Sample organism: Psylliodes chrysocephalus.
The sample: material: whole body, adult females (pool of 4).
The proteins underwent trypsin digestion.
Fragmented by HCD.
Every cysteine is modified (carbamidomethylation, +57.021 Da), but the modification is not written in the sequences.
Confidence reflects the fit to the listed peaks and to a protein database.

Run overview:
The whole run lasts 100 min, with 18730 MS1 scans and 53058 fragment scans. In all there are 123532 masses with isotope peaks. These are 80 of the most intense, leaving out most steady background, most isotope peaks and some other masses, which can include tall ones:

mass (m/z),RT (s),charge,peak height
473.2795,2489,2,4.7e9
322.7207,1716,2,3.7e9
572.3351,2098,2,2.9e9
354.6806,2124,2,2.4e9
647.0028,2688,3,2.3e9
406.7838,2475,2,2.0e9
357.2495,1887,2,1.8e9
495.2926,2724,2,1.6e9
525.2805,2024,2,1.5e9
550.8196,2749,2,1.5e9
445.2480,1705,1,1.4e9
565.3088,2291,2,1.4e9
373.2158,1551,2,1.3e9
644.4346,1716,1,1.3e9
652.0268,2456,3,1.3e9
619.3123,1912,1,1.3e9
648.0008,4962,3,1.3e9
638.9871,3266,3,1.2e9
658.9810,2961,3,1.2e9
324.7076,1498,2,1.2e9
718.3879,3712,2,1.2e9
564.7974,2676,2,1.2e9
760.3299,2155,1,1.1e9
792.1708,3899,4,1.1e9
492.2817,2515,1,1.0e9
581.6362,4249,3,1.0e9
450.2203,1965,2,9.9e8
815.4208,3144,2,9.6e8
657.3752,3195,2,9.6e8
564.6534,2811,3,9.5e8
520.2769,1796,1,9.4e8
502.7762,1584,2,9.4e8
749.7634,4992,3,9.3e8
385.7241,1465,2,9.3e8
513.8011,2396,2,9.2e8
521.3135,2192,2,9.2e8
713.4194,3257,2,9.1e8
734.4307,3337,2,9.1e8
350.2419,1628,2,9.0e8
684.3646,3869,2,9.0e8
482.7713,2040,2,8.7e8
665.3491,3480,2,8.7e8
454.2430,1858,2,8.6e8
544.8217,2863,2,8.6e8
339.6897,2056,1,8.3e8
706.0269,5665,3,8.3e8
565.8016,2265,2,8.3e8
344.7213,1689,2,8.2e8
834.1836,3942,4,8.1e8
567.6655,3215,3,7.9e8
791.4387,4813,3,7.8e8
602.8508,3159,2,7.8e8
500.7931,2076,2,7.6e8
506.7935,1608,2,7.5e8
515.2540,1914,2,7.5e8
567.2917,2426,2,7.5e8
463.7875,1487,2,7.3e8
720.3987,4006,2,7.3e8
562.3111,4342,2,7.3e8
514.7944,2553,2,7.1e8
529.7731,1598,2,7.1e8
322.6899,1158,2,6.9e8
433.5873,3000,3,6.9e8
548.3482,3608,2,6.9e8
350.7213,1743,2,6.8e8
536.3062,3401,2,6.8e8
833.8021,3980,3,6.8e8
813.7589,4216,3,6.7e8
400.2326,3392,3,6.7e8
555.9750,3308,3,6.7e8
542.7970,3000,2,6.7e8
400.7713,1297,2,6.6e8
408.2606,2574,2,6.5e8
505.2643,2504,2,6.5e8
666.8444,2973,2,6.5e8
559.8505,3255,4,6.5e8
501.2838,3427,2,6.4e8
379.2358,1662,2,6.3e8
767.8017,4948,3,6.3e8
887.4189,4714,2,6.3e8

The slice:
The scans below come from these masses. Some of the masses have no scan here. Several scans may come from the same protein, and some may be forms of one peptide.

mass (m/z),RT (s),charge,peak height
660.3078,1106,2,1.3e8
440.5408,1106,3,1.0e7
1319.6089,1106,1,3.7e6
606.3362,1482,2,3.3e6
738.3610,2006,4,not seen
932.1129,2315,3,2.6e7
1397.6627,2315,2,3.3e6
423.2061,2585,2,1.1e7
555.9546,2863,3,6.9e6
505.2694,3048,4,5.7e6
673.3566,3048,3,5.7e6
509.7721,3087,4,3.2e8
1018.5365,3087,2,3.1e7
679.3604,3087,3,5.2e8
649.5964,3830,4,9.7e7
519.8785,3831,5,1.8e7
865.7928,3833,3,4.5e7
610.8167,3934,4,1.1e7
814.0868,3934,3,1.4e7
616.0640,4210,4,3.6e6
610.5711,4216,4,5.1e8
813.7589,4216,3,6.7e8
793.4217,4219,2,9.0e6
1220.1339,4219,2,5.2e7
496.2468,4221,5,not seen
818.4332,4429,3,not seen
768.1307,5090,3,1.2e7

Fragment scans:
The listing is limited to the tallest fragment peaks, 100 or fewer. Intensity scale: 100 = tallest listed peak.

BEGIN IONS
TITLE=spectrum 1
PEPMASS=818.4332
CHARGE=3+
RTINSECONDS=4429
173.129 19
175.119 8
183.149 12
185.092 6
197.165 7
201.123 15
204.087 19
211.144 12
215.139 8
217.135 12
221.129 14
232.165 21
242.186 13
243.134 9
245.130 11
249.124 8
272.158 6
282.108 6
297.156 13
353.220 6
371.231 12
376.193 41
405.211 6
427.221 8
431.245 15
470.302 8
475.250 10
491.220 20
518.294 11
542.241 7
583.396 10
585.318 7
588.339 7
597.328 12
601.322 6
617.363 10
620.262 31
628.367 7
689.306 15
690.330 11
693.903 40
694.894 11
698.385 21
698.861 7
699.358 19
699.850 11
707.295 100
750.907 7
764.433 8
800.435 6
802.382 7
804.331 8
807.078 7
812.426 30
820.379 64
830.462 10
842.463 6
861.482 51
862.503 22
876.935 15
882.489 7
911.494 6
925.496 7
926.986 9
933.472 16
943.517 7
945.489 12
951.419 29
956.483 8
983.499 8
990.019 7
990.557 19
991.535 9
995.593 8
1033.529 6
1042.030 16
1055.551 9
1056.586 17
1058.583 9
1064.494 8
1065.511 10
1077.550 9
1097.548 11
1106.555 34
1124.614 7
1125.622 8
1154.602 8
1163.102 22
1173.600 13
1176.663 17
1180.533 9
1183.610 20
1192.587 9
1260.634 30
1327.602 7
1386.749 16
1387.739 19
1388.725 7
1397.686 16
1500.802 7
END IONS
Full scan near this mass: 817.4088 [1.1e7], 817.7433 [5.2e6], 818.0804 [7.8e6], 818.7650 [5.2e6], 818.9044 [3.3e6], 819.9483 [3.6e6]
Likeliest peptide: KLETELQTLHSDLDELLNEAK[Methyl] [doubtful, 35%] or KLETELQTLHSDLDELLNE[Methyl]AK [doubtful, 35%]
Annotated peaks under the best match: 1106.555 is y19^2, 812.426 is b14^2, 1260.634 is y11, 1163.102 is y20^2, 232.165 is y2, 699.358 is y12^2, 1056.586 is b9, 1042.030 is y18^2, 933.472 is b16^2, 1397.686 is y12, 876.935 is b15^2, 242.186 is b2, 1173.600 is y10, 371.231 is b3, 597.328 is b10^2, 945.489 is y8, 1097.548 is y19-H2O^2, 475.250 is y4, 830.462 is y7, 926.986 is y16^2, 1058.583 is y9, 1154.602 is y20-NH3^2, 215.139 is y2-NH3, 588.339 is y5, 943.517 is b8, 990.019 is b17^2, 925.496 is b8-H2O, 842.463 is b7, 1033.529 is y18-NH3^2, 601.322 is b5, 353.220 is b3-H2O

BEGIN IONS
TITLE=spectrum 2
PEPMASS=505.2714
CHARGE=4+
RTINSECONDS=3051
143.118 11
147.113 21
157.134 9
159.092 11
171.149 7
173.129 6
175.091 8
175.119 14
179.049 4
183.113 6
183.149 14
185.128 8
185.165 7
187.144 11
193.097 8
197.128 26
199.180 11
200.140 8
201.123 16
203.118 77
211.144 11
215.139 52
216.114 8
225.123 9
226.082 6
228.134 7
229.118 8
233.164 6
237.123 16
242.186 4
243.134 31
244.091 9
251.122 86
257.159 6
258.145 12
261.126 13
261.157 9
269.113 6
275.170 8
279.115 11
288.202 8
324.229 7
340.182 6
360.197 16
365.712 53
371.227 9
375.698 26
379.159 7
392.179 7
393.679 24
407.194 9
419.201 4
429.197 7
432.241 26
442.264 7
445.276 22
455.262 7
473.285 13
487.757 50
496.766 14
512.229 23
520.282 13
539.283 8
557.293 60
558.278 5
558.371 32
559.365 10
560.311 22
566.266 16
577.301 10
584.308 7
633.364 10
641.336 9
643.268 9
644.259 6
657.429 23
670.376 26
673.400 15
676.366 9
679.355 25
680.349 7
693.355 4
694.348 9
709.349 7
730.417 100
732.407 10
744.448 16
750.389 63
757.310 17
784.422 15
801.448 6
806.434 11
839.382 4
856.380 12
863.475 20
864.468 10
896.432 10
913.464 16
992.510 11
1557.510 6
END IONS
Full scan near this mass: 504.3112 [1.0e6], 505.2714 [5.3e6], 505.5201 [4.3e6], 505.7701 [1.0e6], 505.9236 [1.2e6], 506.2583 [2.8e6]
Likeliest peptide: KLEADINELEIALD[Dehydrated]HANK [fairly confident, 85%]
Annotated peaks: 750.389 is y7, 557.293 is b5, 487.757 is y9-H2O^2, 375.698 is y7^2, 432.241 is y8^2, 670.376 is b6, 679.355 is y6, 147.113 is y1, 863.475 is y8, 566.266 is y5, 913.464 is b8, 784.422 is b7, 496.766 is y9^2, 992.510 is y9, 896.432 is b8-NH3, 261.157 is y2, 371.227 is b3, 539.283 is b5-H2O, 429.197 is internal LEAD, 442.264 is b4, 340.182 is y6^2, 419.201 is internal ALD[Dehydrated]H, 242.186 is b2

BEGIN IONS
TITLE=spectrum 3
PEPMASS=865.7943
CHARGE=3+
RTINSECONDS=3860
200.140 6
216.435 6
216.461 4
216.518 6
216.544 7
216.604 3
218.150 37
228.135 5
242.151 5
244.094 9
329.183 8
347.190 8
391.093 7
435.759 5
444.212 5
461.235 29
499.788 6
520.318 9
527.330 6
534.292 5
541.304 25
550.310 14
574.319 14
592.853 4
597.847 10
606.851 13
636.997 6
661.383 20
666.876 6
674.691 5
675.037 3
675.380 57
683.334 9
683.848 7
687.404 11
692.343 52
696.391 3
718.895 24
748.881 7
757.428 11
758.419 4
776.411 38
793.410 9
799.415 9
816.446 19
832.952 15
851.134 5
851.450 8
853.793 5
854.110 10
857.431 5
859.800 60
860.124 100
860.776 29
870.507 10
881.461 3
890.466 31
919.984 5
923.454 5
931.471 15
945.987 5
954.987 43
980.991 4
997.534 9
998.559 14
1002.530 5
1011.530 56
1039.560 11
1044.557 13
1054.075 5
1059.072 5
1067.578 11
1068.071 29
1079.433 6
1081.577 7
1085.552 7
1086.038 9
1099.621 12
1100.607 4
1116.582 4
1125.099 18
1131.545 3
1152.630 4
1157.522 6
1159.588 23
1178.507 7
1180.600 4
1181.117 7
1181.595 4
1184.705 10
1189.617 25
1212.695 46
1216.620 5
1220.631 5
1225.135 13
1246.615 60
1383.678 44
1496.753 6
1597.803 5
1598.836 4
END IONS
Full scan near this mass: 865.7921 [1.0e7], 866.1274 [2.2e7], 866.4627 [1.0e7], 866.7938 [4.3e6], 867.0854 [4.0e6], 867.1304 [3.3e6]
Likeliest peptide: RKLETELQTLHSDLDELLNEAK [confident, 99%]
Annotated peaks: 860.124 is precursor-NH3^3, 1246.615 is y11, 675.380 is b11^2, 1011.530 is b17^2, 692.343 is y12^2, 1212.695 is b10, 1383.678 is y12, 954.987 is b16^2, 776.411 is b13^2, 218.150 is y2, 890.466 is b15^2, 1068.071 is b18^2, 461.235 is y4, 1189.617 is b20^2, 541.304 is b9-H2O^2, 718.895 is b12^2, 1159.588 is y10, 816.446 is y7, 1125.099 is b19^2, 832.952 is b14^2, 931.471 is y8, 574.319 is y5, 998.559 is b8, 550.310 is b9^2, 1225.135 is b21^2, 606.851 is b10^2, 1044.557 is y9, 1099.621 is b9, 687.404 is y6, 757.428 is b6, 870.507 is b7, 1184.705 is a10, 597.847 is b10-H2O^2, 244.094 is internal NE, 799.415 is y14^2, 683.334 is y12-H2O^2, 347.190 is y3, 329.183 is y3-H2O, 748.881 is y13^2, 527.330 is b4, 1496.753 is y13, 666.876 is b11-NH3^2, 200.140 is y2-H2O, 499.788 is b8^2, 919.984 is y16^2, 242.151 is internal LQ, 444.212 is y4-NH3, 1597.803 is y14, 228.135 is internal LN, 1216.620 is b21-NH3^2, 945.987 is b16-H2O^2, 1002.530 is b17-H2O^2, 435.759 is b7^2, 1059.072 is b18-H2O^2, 1116.582 is b19-NH3^2, 1180.600 is b20-H2O^2, 881.461 is b15-H2O^2

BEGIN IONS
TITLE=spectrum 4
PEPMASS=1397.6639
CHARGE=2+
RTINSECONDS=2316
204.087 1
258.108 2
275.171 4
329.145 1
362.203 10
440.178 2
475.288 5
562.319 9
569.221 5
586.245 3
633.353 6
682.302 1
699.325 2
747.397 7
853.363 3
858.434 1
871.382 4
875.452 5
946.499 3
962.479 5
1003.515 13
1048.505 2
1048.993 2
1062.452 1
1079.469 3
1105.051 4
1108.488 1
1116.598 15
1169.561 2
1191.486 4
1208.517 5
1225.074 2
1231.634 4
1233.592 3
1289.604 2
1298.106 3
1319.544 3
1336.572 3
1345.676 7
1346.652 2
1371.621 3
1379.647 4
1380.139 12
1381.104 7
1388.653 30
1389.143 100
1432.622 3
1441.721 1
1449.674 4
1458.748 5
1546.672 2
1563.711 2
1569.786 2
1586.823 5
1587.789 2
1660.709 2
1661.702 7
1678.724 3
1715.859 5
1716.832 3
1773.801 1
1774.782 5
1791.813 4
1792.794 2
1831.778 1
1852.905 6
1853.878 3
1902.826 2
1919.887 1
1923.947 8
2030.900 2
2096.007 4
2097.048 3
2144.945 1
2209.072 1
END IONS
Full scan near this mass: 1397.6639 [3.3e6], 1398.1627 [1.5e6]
Likeliest peptide: QAEQELGDAHEQLNDLGAQNASLSGAK [confident, 99%]
Annotated peaks: 1389.143 is precursor-NH3^2, 1388.653 is precursor-H2O^2, 1116.598 is y12, 1003.515 is y11, 362.203 is y4, 562.319 is y6, 1923.947 is y19, 1661.702 is b15-NH3, 747.397 is y8, 1345.676 is y14, 1852.905 is y18, 633.353 is y7, 1715.859 is y17, 569.221 is b5-NH3, 1458.748 is y15, 1586.823 is y16, 962.479 is y19^2, 475.288 is y5, 875.452 is y9, 1774.782 is b16-NH3, 1208.517 is b11, 2096.007 is y21, 1191.486 is b11-NH3, 1231.634 is y13, 1449.674 is b13, 871.382 is b8, 275.171 is y3, 1105.051 is y22^2, 1791.813 is b16, 946.499 is y10, 1678.724 is b15, 586.245 is b5, 1079.469 is b10, 1233.592 is y24^2, 853.363 is b8-H2O, 1319.544 is b12-NH3, 1298.106 is y25^2, 1336.572 is b12, 1432.622 is b13-NH3, 1169.561 is y23^2, 699.325 is b6, 1546.672 is b14-NH3, 1048.505 is y21^2, 1902.826 is b18-NH3, 1569.786 is y16-NH3, 258.108 is internal EQ, 2030.900 is b19-NH3, 440.178 is b4-NH3, 1660.709 is b15-H2O, 1225.074 is y24-NH3^2, 1289.604 is y25-NH3^2, 1563.711 is b14, 1919.887 is b18, 1062.452 is b10-NH3, 1108.488 is b21-NH3^2, 1773.801 is b16-H2O, 682.302 is b6-NH3, 2209.072 is y22, 1441.721 is y15-NH3, 2144.945 is b20-NH3, 329.145 is b3, 1831.778 is b17-NH3, 858.434 is y17^2

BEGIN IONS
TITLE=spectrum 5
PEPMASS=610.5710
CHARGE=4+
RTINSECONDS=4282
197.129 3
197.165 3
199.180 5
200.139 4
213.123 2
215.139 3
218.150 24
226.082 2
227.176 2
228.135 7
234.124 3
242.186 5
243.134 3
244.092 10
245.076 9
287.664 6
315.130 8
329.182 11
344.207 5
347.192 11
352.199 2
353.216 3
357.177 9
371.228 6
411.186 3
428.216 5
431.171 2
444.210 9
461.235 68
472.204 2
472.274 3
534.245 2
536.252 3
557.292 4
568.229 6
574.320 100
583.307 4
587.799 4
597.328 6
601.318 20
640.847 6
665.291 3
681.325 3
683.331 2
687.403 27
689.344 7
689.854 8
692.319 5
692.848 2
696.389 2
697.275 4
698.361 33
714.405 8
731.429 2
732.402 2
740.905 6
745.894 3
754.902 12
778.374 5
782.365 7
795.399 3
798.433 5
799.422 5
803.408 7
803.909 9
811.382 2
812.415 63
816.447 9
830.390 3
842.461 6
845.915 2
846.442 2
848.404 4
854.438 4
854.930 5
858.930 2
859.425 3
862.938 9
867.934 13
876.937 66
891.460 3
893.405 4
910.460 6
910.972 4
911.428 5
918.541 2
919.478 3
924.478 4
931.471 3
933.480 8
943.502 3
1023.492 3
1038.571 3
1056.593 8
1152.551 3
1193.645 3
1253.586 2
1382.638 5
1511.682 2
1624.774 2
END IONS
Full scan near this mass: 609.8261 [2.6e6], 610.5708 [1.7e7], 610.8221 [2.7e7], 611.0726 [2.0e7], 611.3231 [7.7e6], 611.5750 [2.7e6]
Relative to scan 3, the neutral mass is about 156.11 Da lighter. Recurring here: scan 3's y2, y3, y4, y5, y6, y7 and y8. Moved by the same mass: that scan's b4 to 371.228 (b3 here), b6 to 601.318 (b5 here), b7 to 714.405 (b6 here), b8 to 842.461 (b7 here), b9 to 943.502 (b8 here).
Likeliest peptide: KLETELQTLHSDLDELLNEAK [confident, 99%]
Annotated peaks: 574.320 is y5, 461.235 is y4, 876.937 is b15^2, 812.415 is b14^2, 698.361 is b12^2, 687.403 is y6, 218.150 is y2, 601.318 is b5, 867.934 is b15-H2O^2, 754.902 is b13^2, 329.182 is y3-H2O, 347.192 is y3, 244.092 is internal NE, 803.909 is b14-NH3^2, 444.210 is y4-NH3, 357.177 is internal LNE, 245.076 is internal DE, 816.447 is y7, 933.480 is b16^2, 714.405 is b6, 315.130 is internal NEA, 1056.593 is b9, 228.135 is internal LN, 803.408 is b14-H2O^2, 371.228 is b3, 597.328 is b10^2, 287.664 is y5^2, 842.461 is b7, 640.847 is b11^2, 199.180 is internal LL-CO, 344.207 is y6^2, 428.216 is internal LNEA, 854.930 is y15-NH3^2, 798.433 is y7-H2O, 242.186 is b2, 924.478 is b16-H2O^2, 854.438 is y15-H2O^2, 910.972 is y16-H2O^2, 557.292 is y5-NH3, 583.307 is b5-H2O, 200.139 is y2-H2O, 745.894 is b13-H2O^2, 931.471 is y8, 353.216 is b3-H2O, 1193.645 is b10, 943.502 is b8, 215.139 is internal TL, 197.129 is internal TL-H2O, 472.274 is b4, 243.134 is internal LE, 683.331 is y12-H2O^2, 226.082 is internal NE-H2O, 227.176 is internal LL, 352.199 is internal TLH, 696.389 is b6-H2O

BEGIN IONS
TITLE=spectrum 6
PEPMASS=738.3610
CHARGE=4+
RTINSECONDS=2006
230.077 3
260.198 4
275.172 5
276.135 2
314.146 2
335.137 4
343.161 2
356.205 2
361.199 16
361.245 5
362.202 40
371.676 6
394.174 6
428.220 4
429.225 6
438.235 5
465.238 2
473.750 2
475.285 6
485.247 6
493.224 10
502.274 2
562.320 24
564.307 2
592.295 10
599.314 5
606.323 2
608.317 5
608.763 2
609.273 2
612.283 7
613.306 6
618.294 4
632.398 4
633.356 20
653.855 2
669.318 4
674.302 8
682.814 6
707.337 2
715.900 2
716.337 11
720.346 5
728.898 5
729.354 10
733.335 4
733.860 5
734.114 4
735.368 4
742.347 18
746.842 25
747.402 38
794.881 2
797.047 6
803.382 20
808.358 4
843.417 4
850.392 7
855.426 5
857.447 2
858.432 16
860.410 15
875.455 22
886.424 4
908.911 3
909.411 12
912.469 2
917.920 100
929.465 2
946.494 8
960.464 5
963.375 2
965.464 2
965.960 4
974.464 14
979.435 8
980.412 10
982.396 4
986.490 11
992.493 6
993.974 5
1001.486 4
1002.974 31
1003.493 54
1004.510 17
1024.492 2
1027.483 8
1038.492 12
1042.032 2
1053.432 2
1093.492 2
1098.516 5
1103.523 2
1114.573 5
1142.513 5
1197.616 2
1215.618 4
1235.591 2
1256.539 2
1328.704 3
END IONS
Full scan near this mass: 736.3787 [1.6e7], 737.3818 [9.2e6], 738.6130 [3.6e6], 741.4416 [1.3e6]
Relative to scan 4, the neutral mass is about 156.10 Da heavier. The peaks in common include that scan's y4, y5, y6, y7, y8, y9, y10 and y17^2. Shifted by that mass: that scan's b3 to 485.247 (b4 here), b5 to 742.347 (b6 here), b6 to 855.426 (b7 here), b8 to 1027.483 (b9 here), b10 to 1235.591 (b11 here).
Likeliest peptide: RQAEQELGDAHEQLNDLGAQNASLSGAK [confident, 99%]
Annotated peaks: 917.920 is b16^2, 362.202 is y4, 747.402 is y8, 1002.974 is b18^2, 746.842 is b13^2, 562.320 is y6, 875.455 is y9, 633.356 is y7, 803.382 is b14^2, 742.347 is b6, 858.432 is y17^2, 860.410 is b15^2, 974.464 is b17^2, 1038.492 is b19^2, 909.411 is b16-NH3^2, 986.490 is y11-NH3, 946.494 is y10, 674.302 is b12-NH3^2, 1027.483 is b9, 612.283 is b16^3, 475.285 is y5, 682.814 is b12^2, 485.247 is b4, 371.676 is b6^2, 613.306 is b5, 797.047 is b22^3, 429.225 is y9-H2O^2, 438.235 is y9^2, 275.172 is y3, 855.426 is b7, 1098.516 is b10, 993.974 is b18-H2O^2, 733.860 is precursor-H2O^4, 734.114 is precursor-NH3^4, 618.294 is b11^2, 428.220 is b7^2, 965.960 is b17-NH3^2, 908.911 is b16-H2O^2, 230.077 is internal ND, 1235.591 is b11, 794.881 is b14-NH3^2, 465.238 is y10-NH3^2, 965.464 is b17-H2O^2, 343.161 is internal LND, 473.750 is y10^2, 314.146 is internal AQN, 857.447 is y9-H2O, 929.465 is y10-NH3, 356.205 is b3

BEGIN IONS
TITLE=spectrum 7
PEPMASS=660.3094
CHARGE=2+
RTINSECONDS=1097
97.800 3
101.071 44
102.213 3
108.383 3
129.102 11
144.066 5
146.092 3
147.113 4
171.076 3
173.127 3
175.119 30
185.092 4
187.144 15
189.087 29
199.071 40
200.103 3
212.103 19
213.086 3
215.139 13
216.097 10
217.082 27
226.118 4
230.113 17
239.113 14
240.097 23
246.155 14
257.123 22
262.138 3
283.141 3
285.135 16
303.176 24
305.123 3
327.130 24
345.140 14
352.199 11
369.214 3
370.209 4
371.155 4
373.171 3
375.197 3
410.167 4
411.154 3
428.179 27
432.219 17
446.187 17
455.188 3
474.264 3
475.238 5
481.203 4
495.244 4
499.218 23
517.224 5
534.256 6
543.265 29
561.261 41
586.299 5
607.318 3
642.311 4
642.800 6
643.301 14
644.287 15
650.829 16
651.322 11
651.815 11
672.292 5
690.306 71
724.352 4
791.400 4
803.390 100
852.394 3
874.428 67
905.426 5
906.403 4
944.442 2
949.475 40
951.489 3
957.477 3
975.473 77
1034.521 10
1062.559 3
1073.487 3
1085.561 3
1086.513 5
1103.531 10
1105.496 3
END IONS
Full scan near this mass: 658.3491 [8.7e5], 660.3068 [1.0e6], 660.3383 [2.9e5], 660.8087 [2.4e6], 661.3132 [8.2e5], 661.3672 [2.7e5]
Likeliest peptide: DTQTALEEEQR [confident, 99%]
Annotated peaks: 803.390 is y6, 975.473 is y8, 690.306 is y5, 874.428 is y7, 101.071 is imm(Q), 561.261 is y4, 199.071 is b2-H2O, 175.119 is y1, 543.265 is y9-H2O^2, 189.087 is a2, 217.082 is b2, 428.179 is b4-H2O, 303.176 is y2, 327.130 is b3-H2O, 499.218 is b5-H2O, 212.103 is internal TQ-H2O, 432.219 is y3, 446.187 is b4, 230.113 is internal TQ, 345.140 is b3, 1103.531 is y9, 1086.513 is y9-NH3, 672.292 is y5-H2O, 517.224 is b5

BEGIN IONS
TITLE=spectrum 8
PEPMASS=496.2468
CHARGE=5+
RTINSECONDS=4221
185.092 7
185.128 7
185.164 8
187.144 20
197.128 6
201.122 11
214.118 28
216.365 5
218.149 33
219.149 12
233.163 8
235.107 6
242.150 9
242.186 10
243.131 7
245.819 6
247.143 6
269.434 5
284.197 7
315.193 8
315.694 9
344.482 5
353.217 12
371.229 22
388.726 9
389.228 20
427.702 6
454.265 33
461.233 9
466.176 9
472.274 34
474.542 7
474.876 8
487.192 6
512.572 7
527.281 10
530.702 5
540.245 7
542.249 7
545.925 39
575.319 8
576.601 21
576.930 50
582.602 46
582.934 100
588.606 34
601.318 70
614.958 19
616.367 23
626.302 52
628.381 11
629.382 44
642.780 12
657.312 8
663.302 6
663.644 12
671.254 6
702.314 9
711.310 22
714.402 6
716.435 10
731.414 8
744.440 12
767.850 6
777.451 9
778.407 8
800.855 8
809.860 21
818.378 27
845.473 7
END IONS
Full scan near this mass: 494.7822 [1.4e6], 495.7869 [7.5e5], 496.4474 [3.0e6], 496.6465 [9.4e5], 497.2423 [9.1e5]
Compared with scan 5, the neutral mass is about 37.94 Da heavier. Shared peaks include that scan's b2, b3, b4, b5, b6, y2 and y4.
Likeliest peptide: KLETELQTLHSDLDELLNEAK, carrying a calcium ion in place of two protons (+37.947 Da) at an undetermined site [fairly confident, 90%]
Annotated peaks: 601.318 is b5, 626.302 is y16^3, 545.925 is y14^3, 588.606 is y15^3, 472.274 is b4, 454.265 is b4-H2O, 218.149 is y2, 818.378 is y14^2, 711.310 is y12^2, 371.229 is b3, 809.860 is y14-NH3^2, 642.780 is y11^2, 353.217 is b3-H2O, 201.122 is y2-NH3, 242.186 is b2, 461.233 is y4, 242.150 is internal LQ, 702.314 is y12-H2O^2, 474.876 is y12^3 13C, 474.542 is y12^3, 243.131 is internal LE, 714.402 is b6, 767.850 is y13^2, 427.702 is y7^2

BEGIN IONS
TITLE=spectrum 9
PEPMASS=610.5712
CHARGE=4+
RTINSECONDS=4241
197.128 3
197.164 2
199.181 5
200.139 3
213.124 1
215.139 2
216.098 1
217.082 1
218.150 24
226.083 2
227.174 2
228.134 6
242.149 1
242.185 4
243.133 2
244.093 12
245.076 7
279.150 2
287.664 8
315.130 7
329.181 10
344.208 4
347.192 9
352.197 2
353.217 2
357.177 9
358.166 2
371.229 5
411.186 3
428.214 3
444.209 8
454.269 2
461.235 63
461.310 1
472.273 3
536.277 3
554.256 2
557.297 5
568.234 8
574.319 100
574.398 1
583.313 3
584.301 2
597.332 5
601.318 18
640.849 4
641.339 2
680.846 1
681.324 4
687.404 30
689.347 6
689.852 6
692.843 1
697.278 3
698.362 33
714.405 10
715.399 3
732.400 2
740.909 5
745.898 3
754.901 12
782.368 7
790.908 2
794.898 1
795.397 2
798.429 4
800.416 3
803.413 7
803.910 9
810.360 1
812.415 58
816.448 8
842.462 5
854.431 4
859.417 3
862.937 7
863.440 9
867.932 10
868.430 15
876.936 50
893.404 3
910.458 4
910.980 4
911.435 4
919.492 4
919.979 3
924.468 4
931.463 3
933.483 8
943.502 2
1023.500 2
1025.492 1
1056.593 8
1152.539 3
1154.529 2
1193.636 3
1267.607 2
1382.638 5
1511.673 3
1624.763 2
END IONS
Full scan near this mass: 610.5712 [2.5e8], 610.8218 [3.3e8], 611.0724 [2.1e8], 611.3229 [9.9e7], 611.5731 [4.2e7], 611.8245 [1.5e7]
Same precursor as scan 5. The peaks in common include scan 5's y3, y4, y5, y5^2, y6, y6^2, y7 and y8.
Likeliest peptide: KLETELQTLHSDLDELLNEAK [confident, 99%]
Annotated peaks: 574.319 is y5, 461.235 is y4, 812.415 is b14^2, 876.936 is b15^2, 698.362 is b12^2, 687.404 is y6, 218.150 is y2, 601.318 is b5, 868.430 is b15-NH3^2, 754.901 is b13^2, 244.093 is internal NE, 329.181 is y3-H2O, 867.932 is b15-H2O^2, 714.405 is b6, 863.440 is y15^2, 803.910 is b14-NH3^2, 347.192 is y3, 357.177 is internal LNE, 933.483 is b16^2, 287.664 is y5^2, 444.209 is y4-NH3, 816.448 is y7, 1056.593 is b9, 315.130 is internal NEA, 245.076 is internal DE, 803.413 is b14-H2O^2, 689.852 is b12-NH3^2, 228.134 is internal LN, 689.347 is b12-H2O^2, 371.229 is b3, 842.462 is b7, 597.332 is b10^2, 557.297 is y5-NH3, 199.181 is internal LL-CO, 344.208 is y6^2, 798.429 is y7-H2O, 242.185 is b2, 924.468 is b16-H2O^2, 640.849 is b11^2, 854.431 is y15-H2O^2, 910.980 is y16-H2O^2, 428.214 is internal LNEA, 583.313 is b5-H2O, 200.139 is y2-H2O, 919.979 is y16^2, 745.898 is b13-H2O^2, 931.463 is y8, 197.128 is internal TL-H2O, 472.273 is b4, 352.197 is internal TLH, 227.174 is internal LL, 243.133 is internal LE, 279.150 is y5-NH3^2, 943.502 is b8, 215.139 is internal TL, 353.217 is b3-H2O, 226.083 is internal NE-H2O, 454.269 is b4-H2O, 242.149 is internal LQ, 217.082 is internal DE-CO, 216.098 is internal NE-CO

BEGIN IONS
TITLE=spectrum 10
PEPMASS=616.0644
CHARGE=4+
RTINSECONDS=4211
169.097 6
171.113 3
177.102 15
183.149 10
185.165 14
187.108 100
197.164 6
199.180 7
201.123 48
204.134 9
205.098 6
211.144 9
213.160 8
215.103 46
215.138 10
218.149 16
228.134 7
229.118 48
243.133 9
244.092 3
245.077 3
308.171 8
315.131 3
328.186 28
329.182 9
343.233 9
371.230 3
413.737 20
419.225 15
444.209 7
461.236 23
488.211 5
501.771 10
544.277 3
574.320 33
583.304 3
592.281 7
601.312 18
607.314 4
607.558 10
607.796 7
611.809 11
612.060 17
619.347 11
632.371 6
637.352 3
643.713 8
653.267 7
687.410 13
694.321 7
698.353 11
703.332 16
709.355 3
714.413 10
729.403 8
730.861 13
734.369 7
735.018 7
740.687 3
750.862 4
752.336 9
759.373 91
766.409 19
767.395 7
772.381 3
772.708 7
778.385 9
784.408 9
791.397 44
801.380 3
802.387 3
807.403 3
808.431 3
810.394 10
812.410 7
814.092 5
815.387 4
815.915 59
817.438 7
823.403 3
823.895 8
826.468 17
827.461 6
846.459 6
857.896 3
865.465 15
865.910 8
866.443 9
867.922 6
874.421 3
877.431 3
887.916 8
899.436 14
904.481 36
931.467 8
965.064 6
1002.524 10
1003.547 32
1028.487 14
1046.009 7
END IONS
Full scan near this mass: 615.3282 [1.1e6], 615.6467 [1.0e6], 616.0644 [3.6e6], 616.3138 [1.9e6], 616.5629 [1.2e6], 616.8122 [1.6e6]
Against scan 9, the neutral mass is about 21.97 Da heavier. Shared peaks include scan 9's b3, b5, b6, y2, y4, y5, y6 and y8. Moved by the same mass, divided by the ion's charge: that scan's b12^2 to 709.355, b14^2 to 823.403, b15^2 to 887.916, y15^2 to 874.421.
Likeliest peptide: KLETELQTLHSDLDELLNEAK with a sodium ion in place of a proton (+21.982 Da) (unlocalised) [fairly confident, 90%]
Annotated peaks: 201.123 is y2-NH3, 574.320 is y5, 461.236 is y4, 601.312 is b5, 612.060 is precursor-NH3^4 13C, 703.332 is y12^2, 218.149 is y2, 687.410 is y6, 611.809 is precursor-NH3^4, 714.413 is b6, 810.394 is y14^2, 329.182 is y3-H2O, 778.385 is y20^3, 343.233 is a3, 931.467 is y8, 887.916 is b15^2, 865.910 is y15-NH3^2, 694.321 is y12-H2O^2, 772.708 is b20^3 13C, 592.281 is b15^3, 1046.009 is y18^2, 444.209 is y4-NH3, 750.862 is y13-H2O^2, 823.403 is b14^2, 709.355 is b12^2, 583.304 is b5-H2O, 772.381 is b20^3, 315.131 is internal NEA, 371.230 is b3, 740.687 is y19^3, 801.380 is y14-H2O^2, 874.421 is y15^2

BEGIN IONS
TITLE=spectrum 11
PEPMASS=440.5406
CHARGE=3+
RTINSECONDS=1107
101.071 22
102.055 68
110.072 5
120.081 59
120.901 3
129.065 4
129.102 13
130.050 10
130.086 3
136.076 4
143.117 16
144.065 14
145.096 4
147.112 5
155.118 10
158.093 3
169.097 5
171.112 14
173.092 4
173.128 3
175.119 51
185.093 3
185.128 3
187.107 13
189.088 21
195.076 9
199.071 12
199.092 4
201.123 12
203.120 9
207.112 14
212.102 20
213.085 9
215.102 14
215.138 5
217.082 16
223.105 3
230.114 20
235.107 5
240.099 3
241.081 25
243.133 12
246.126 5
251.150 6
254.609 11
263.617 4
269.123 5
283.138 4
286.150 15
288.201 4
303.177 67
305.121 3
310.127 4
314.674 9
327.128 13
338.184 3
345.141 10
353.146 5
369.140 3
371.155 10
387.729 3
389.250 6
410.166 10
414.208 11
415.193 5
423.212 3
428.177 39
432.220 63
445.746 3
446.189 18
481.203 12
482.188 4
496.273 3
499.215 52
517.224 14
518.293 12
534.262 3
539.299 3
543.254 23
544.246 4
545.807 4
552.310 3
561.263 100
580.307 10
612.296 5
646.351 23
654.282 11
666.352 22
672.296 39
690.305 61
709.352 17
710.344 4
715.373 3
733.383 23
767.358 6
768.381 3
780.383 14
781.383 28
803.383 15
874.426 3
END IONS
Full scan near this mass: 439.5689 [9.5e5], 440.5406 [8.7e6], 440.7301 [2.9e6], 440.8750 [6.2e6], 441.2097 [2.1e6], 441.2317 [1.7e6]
Same neutral mass as scan 7, at another charge and at about the same time. Shared peaks include that scan's b5, y1, y2, y3, y4, y5, y6 and y7.
Likeliest peptide: DTQTALEEEQR [confident, 99%]
Annotated peaks: 561.263 is y4, 102.055 is imm(E), 303.177 is y2, 432.220 is y3, 690.305 is y5, 499.215 is b5-H2O, 175.119 is y1, 428.177 is b4-H2O, 672.296 is y5-H2O, 543.254 is y4-H2O, 101.071 is imm(Q), 189.088 is a2, 230.114 is internal TQ, 212.102 is internal TQ-H2O, 446.189 is b4, 217.082 is b2, 286.150 is y2-NH3, 803.383 is y6, 517.224 is b5, 327.128 is b3-H2O, 199.071 is b2-H2O, 243.133 is internal LE, 414.208 is y3-H2O, 345.141 is b3, 215.138 is internal LE-CO, 612.296 is b6-H2O, 415.193 is y3-NH3, 145.096 is internal TA-CO, 173.092 is internal TA, 874.426 is y7, 158.093 is y1-NH3, 185.128 is internal AL

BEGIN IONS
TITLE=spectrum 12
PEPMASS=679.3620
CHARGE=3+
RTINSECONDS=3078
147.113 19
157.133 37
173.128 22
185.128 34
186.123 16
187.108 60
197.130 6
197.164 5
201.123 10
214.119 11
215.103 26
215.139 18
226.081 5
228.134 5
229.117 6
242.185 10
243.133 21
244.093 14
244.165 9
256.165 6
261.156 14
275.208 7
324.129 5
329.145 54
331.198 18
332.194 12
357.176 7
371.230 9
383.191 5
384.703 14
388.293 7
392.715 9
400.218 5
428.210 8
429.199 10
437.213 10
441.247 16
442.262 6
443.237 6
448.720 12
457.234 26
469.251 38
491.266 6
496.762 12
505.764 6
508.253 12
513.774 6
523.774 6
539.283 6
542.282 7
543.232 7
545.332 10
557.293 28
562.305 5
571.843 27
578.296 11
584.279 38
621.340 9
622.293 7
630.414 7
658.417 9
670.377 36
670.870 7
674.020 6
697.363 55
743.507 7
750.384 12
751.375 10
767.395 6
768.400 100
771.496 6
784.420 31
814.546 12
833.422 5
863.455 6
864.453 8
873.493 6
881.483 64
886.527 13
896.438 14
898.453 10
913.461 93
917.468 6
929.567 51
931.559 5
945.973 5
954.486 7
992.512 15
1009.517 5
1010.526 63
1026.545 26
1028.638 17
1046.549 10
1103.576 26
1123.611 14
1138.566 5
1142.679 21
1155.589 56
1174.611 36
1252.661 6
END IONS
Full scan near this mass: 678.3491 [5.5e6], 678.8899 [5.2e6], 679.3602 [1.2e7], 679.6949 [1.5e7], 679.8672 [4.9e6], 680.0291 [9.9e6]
Compared with scan 2, the neutral mass is about 18.01 Da heavier. Recurring here: that scan's b3, b4, b5, b6, b7, b8, y1 and y2. Shifted by that mass, divided by the ion's charge: that scan's y5 to 584.279, y6 to 697.363, y7 to 768.400, y7^2 to 384.703, y8 to 881.483.
Likeliest peptide: KLEADINELEIALDHANK [confident, 99%]
Annotated peaks: 768.400 is y7, 913.461 is b8, 881.483 is y8, 1010.526 is y9, 1155.589 is b10, 697.363 is y6, 584.279 is y5, 469.251 is y4, 670.377 is b6, 784.420 is b7, 557.293 is b5, 457.234 is b8^2, 1026.545 is b9, 243.133 is internal LE, 147.113 is y1, 215.139 is internal LE-CO, 441.247 is y8^2, 992.512 is y9-H2O, 244.093 is internal NE, 384.703 is y7^2, 896.438 is b8-NH3, 1123.611 is y10, 261.156 is y2, 750.384 is y7-H2O, 332.194 is y3, 448.720 is b8-NH3^2, 496.762 is y9-H2O^2, 578.296 is b10^2, 437.213 is internal ALDH, 429.199 is internal LEAD, 242.185 is b2, 751.375 is y7-NH3, 201.123 is internal DI-CO, 371.230 is b3, 392.715 is b7^2, 864.453 is y8-NH3, 954.486 is y17^2, 357.176 is internal INE, 539.283 is b5-H2O, 767.395 is b7-NH3, 513.774 is b9^2, 505.764 is y9^2, 229.117 is internal DI, 442.262 is b4, 1252.661 is y11, 833.422 is y15^2, 945.973 is y17-NH3^2, 226.081 is internal NE-H2O, 324.129 is internal DHA, 1138.566 is b10-NH3, 562.305 is y10^2, 1009.517 is b9-NH3, 228.134 is internal IN
Likely also present: ALAGCDLLTISPK (2+, m/z 679.87): 185.128 is b2, 244.165 is y2, 256.165 is b3, 331.198 is y3, 545.332 is y5, 658.417 is y6, 771.496 is y7, 886.527 is y8, 1046.549 is y9, 1103.576 is y10, 1174.611 is y11

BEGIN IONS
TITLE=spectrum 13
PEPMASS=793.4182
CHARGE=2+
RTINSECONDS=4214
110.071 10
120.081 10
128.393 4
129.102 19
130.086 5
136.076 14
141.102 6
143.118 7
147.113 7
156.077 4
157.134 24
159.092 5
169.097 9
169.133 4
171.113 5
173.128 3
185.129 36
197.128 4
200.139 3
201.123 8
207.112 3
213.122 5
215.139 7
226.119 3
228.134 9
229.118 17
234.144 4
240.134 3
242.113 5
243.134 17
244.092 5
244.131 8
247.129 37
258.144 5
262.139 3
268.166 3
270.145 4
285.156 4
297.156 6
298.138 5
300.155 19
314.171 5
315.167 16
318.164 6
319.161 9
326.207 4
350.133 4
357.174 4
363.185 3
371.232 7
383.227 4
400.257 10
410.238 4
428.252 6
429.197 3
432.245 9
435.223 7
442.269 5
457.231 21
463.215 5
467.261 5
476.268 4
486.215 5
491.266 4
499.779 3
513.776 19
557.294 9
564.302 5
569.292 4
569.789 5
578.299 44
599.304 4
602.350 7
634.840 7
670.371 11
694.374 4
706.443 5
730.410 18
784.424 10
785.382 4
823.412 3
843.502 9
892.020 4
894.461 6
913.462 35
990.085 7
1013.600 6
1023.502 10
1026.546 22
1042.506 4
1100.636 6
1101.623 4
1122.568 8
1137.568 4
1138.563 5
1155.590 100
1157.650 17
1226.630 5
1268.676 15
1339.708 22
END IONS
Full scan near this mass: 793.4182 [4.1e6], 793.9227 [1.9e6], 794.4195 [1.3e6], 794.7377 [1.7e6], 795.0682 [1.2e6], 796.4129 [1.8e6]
Against scan 12, the neutral mass is about 450.24 Da lighter. The peaks in common include scan 12's b6, b7, b8, b8^2, b9, b9^2, b10 and b10^2. Moved by the same mass: scan 12's y7 to 318.164 (y3 here).
Likeliest peptide: KLEADINELEIALD [confident, 98%]
Annotated peaks: 1155.590 is b10, 578.299 is b10^2, 247.129 is y2, 185.129 is internal IA, 913.462 is b8, 157.134 is internal IA-CO, 1026.546 is b9, 1339.708 is b12, 457.231 is b8^2, 513.776 is b9^2, 300.155 is y3-H2O, 229.118 is y2-H2O, 243.134 is internal LE, 1268.676 is b11, 670.371 is b6, 784.424 is b7, 228.134 is internal IN, 557.294 is b5, 215.139 is internal LE-CO, 634.840 is b11^2, 371.232 is b3, 318.164 is y3, 569.789 is b10-NH3^2, 1138.563 is b10-NH3, 314.171 is internal LEA, 442.269 is b4, 244.092 is internal NE, 357.174 is internal INE, 1137.568 is b10-H2O, 569.292 is b10-H2O^2, 200.139 is internal IN-CO, 429.197 is internal LEAD

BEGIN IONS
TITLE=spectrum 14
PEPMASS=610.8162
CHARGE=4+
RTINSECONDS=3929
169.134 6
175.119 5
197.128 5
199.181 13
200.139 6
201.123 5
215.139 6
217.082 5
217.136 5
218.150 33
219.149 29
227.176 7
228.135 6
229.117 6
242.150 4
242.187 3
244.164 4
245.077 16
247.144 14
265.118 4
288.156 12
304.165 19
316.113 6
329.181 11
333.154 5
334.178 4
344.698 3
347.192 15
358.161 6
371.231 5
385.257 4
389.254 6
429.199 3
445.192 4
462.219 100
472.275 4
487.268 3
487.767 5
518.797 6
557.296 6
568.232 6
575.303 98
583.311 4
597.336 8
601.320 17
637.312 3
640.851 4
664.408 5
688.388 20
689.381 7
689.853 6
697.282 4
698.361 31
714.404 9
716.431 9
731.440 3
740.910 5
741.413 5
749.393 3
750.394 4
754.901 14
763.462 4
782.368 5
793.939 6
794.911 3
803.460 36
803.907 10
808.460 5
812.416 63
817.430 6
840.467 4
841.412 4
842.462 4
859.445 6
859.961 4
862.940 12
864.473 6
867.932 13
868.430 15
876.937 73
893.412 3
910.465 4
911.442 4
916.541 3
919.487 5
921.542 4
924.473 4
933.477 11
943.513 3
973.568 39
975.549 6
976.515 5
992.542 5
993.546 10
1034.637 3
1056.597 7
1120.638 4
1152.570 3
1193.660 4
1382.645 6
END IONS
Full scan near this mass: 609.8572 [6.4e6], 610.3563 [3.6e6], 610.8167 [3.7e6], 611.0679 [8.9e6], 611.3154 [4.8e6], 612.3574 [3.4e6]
Relative to scan 9, the neutral mass is about 0.98 Da heavier. Recurring here: scan 9's b11^2, b12^2, b13^2, b14^2, b15^2, b16^2, y2 and y3. Shifted by that mass, divided by the ion's charge: scan 9's y4 to 462.219, y5 to 575.303, y5^2 to 288.156, y6 to 688.388, y6^2 to 344.698.
Likeliest peptide: KLETELQTLHSDLDELLN[Deamidated]EAK [confident, 99%]
Annotated peaks: 462.219 is y4, 575.303 is y5, 876.937 is b15^2, 812.416 is b14^2, 218.150 is y2, 698.361 is b12^2, 688.388 is y6, 601.320 is b5, 245.077 is internal DE, 868.430 is b15-NH3^2, 347.192 is y3, 754.901 is b13^2, 199.181 is internal LL-CO, 867.932 is b15-H2O^2, 288.156 is y5^2, 933.477 is b16^2, 329.181 is y3-H2O, 803.907 is b14-NH3^2, 714.404 is b6, 597.336 is b10^2, 1056.597 is b9, 227.176 is internal LL, 200.139 is y2-H2O, 358.161 is internal LDE, 215.139 is internal TL, 689.853 is b12-NH3^2, 557.296 is y5-H2O, 316.113 is internal N[Deamidated]EA, 229.117 is internal DL, 817.430 is y7, 197.128 is internal TL-H2O, 371.231 is b3, 201.123 is y2-NH3, 217.082 is internal DE-CO, 445.192 is y4-NH3, 242.150 is internal LQ, 924.473 is b16-H2O^2, 583.311 is b5-H2O, 472.275 is b4, 640.851 is b11^2, 1193.660 is b10, 842.462 is b7, 429.199 is internal LN[Deamidated]EA, 242.187 is b2, 943.513 is b8, 344.698 is y6^2

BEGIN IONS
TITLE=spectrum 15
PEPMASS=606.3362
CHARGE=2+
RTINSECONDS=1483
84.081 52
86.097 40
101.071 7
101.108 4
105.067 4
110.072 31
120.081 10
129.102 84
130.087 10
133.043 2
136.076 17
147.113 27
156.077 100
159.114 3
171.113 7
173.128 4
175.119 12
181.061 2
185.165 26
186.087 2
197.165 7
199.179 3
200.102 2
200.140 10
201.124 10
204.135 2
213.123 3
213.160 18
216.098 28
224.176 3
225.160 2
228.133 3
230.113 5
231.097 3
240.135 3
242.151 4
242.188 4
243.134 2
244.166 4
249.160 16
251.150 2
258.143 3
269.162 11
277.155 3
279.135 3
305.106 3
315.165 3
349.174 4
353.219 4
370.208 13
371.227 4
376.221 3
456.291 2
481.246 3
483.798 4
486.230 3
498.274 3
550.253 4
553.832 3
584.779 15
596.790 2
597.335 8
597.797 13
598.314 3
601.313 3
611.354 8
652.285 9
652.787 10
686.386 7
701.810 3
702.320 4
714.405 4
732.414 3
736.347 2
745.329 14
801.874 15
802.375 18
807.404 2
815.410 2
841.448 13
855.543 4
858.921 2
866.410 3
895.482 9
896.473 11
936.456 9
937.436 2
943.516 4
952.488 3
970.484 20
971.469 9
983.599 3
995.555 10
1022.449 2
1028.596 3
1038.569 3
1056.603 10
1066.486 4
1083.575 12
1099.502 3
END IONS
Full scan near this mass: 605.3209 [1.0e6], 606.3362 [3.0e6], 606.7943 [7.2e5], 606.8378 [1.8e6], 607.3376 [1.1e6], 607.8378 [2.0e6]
Compared with scan 5, this peptide measures about 1227.60 Da lighter. Recurring here: scan 5's b2, b3, b5, b6, b8 and b9.
Likeliest peptide: KLETELQTLH [confident, 99%]
Annotated peaks: 156.077 is y1, 84.081 is imm(K-NH3), 86.097 is imm(L/I), 110.072 is imm(H), 970.484 is y8, 370.208 is y3, 841.448 is y7, 1083.575 is y9, 269.162 is y2, 1056.603 is b9, 597.335 is precursor-H2O^2, 611.354 is y5, 101.071 is imm(Q), 714.405 is b6, 101.108 is a1, 242.188 is b2, 943.516 is b8, 371.227 is b3, 353.219 is b3-H2O, 481.246 is y4-NH3, 601.313 is b5, 498.274 is y4, 1028.596 is a9, 224.176 is b2-H2O, 952.488 is y8-H2O, 1038.569 is b9-H2O, 251.150 is y2-H2O, 225.160 is b2-NH3

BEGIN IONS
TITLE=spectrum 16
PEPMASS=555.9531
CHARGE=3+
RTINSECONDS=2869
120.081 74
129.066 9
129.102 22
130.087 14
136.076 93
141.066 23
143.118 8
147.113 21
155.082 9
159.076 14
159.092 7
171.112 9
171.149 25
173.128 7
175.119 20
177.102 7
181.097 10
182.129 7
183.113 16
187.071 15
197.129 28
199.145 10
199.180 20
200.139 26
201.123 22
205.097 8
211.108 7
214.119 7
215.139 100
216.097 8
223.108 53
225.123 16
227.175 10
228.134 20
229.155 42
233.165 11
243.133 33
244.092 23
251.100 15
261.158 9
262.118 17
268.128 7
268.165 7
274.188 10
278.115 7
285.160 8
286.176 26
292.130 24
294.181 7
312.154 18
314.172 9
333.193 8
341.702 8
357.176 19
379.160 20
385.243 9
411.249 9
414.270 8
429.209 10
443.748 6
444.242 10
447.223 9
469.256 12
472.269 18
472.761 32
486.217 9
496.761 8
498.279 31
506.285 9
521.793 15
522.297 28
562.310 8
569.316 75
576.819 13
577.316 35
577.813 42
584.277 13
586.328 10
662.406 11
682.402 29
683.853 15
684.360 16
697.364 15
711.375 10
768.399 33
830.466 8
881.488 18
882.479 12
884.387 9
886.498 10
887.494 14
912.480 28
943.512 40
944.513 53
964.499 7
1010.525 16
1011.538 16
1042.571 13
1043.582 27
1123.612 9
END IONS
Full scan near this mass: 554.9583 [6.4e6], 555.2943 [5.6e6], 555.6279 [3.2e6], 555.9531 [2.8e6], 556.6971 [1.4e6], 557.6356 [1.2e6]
Relative to scan 12, the neutral mass is about 370.23 Da lighter. The peaks in common include that scan's y4, y5, y6, y7, y8, y9, y10 and y10^2. Moved by the same mass: scan 12's b5 to 187.071 (b2 here).
Likeliest peptide: ADINELEIALDHANK [fairly confident, 90%]
Annotated peaks: 768.399 is y7, 129.102 is y1-H2O, 147.113 is y1, 881.488 is y8, 684.360 is y12^2 13C, 1010.525 is y9, 187.071 is b2, 683.853 is y12^2, 697.364 is y6, 130.087 is y1-NH3, 159.076 is a2, 584.277 is y5, 469.256 is y4, 1123.612 is y10, 261.158 is y2, 562.310 is y10^2, 496.761 is y9-H2O^2

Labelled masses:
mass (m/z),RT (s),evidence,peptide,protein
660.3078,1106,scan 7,DTQTALEEEQR,"Myosin heavy chain, muscle (A0A9P0CBR1)"
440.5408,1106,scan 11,DTQTALEEEQR,"Myosin heavy chain, muscle (A0A9P0CBR1)"
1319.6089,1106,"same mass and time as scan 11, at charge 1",DTQTALEEEQR,"Myosin heavy chain, muscle (A0A9P0CBR1)"
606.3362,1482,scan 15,KLETELQTLH,"Myosin heavy chain, muscle (A0A9P0CBR1)"
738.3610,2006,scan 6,RQAEQELGDAHEQLNDLGAQNASLSGAK,"Myosin heavy chain, muscle (A0A9P0CBR1)"
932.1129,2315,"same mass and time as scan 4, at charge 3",QAEQELGDAHEQLNDLGAQNASLSGAK,"Myosin heavy chain, muscle (A0A9P0CBR1)"
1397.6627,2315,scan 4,QAEQELGDAHEQLNDLGAQNASLSGAK,"Myosin heavy chain, muscle (A0A9P0CBR1)"
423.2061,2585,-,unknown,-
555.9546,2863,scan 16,ADINELEIALDHANK,"Myosin heavy chain, muscle (A0A9P0CBR1)"
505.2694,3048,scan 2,KLEADINELEIALD[Dehydrated]HANK,"Myosin heavy chain, muscle (A0A9P0CBR1)"
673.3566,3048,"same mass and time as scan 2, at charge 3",KLEADINELEIALD[Dehydrated]HANK,"Myosin heavy chain, muscle (A0A9P0CBR1)"
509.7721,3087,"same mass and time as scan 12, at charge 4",KLEADINELEIALDHANK,"Myosin heavy chain, muscle (A0A9P0CBR1)"
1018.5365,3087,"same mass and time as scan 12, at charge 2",KLEADINELEIALDHANK,"Myosin heavy chain, muscle (A0A9P0CBR1)"
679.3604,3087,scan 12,KLEADINELEIALDHANK,"Myosin heavy chain, muscle (A0A9P0CBR1)"
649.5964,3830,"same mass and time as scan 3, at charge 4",RKLETELQTLHSDLDELLNEAK,"Myosin heavy chain, muscle (A0A9P0CBR1)"
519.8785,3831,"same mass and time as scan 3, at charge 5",RKLETELQTLHSDLDELLNEAK,"Myosin heavy chain, muscle (A0A9P0CBR1)"
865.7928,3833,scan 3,RKLETELQTLHSDLDELLNEAK,"Myosin heavy chain, muscle (A0A9P0CBR1)"
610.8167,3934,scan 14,KLETELQTLHSDLDELLN[Deamidated]EAK,"Myosin heavy chain, muscle (A0A9P0CBR1)"
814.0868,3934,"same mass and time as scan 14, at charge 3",KLETELQTLHSDLDELLN[Deamidated]EAK,"Myosin heavy chain, muscle (A0A9P0CBR1)"
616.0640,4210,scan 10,KLETELQTLHSDLDELLNEAK with a sodium ion in place of a proton (+21.982 Da); the site is not settled,"Myosin heavy chain, muscle (A0A9P0CBR1)"
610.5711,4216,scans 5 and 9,KLETELQTLHSDLDELLNEAK,"Myosin heavy chain, muscle (A0A9P0CBR1)"
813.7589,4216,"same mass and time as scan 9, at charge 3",KLETELQTLHSDLDELLNEAK,"Myosin heavy chain, muscle (A0A9P0CBR1)"
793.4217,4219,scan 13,KLEADINELEIALD,"Myosin heavy chain, muscle (A0A9P0CBR1)"
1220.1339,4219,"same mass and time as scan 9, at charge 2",KLETELQTLHSDLDELLNEAK,"Myosin heavy chain, muscle (A0A9P0CBR1)"
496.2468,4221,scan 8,"KLETELQTLHSDLDELLNEAK and a calcium ion in place of two protons (+37.947 Da), position not fixed by the fragments","Myosin heavy chain, muscle (A0A9P0CBR1)"
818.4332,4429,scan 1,KLETELQTLHSDLDELLNEAK[Methyl] (only a guess),"Myosin heavy chain, muscle (A0A9P0CBR1), if the peptide is right"
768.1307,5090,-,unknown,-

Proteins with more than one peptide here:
- Scans 2, 3, 4, 5, 6, 7, 8, 9, 10, 11, 12, 13, 14, 15 and 16: 9 peptides of Myosin heavy chain, muscle (PSYICH_LOCUS1747, A0A9P0CBR1). These scans cover residues 1614-1631, 1649-1659 and 1697-1746 of its 1962 residues. Scan 1 may belong here too.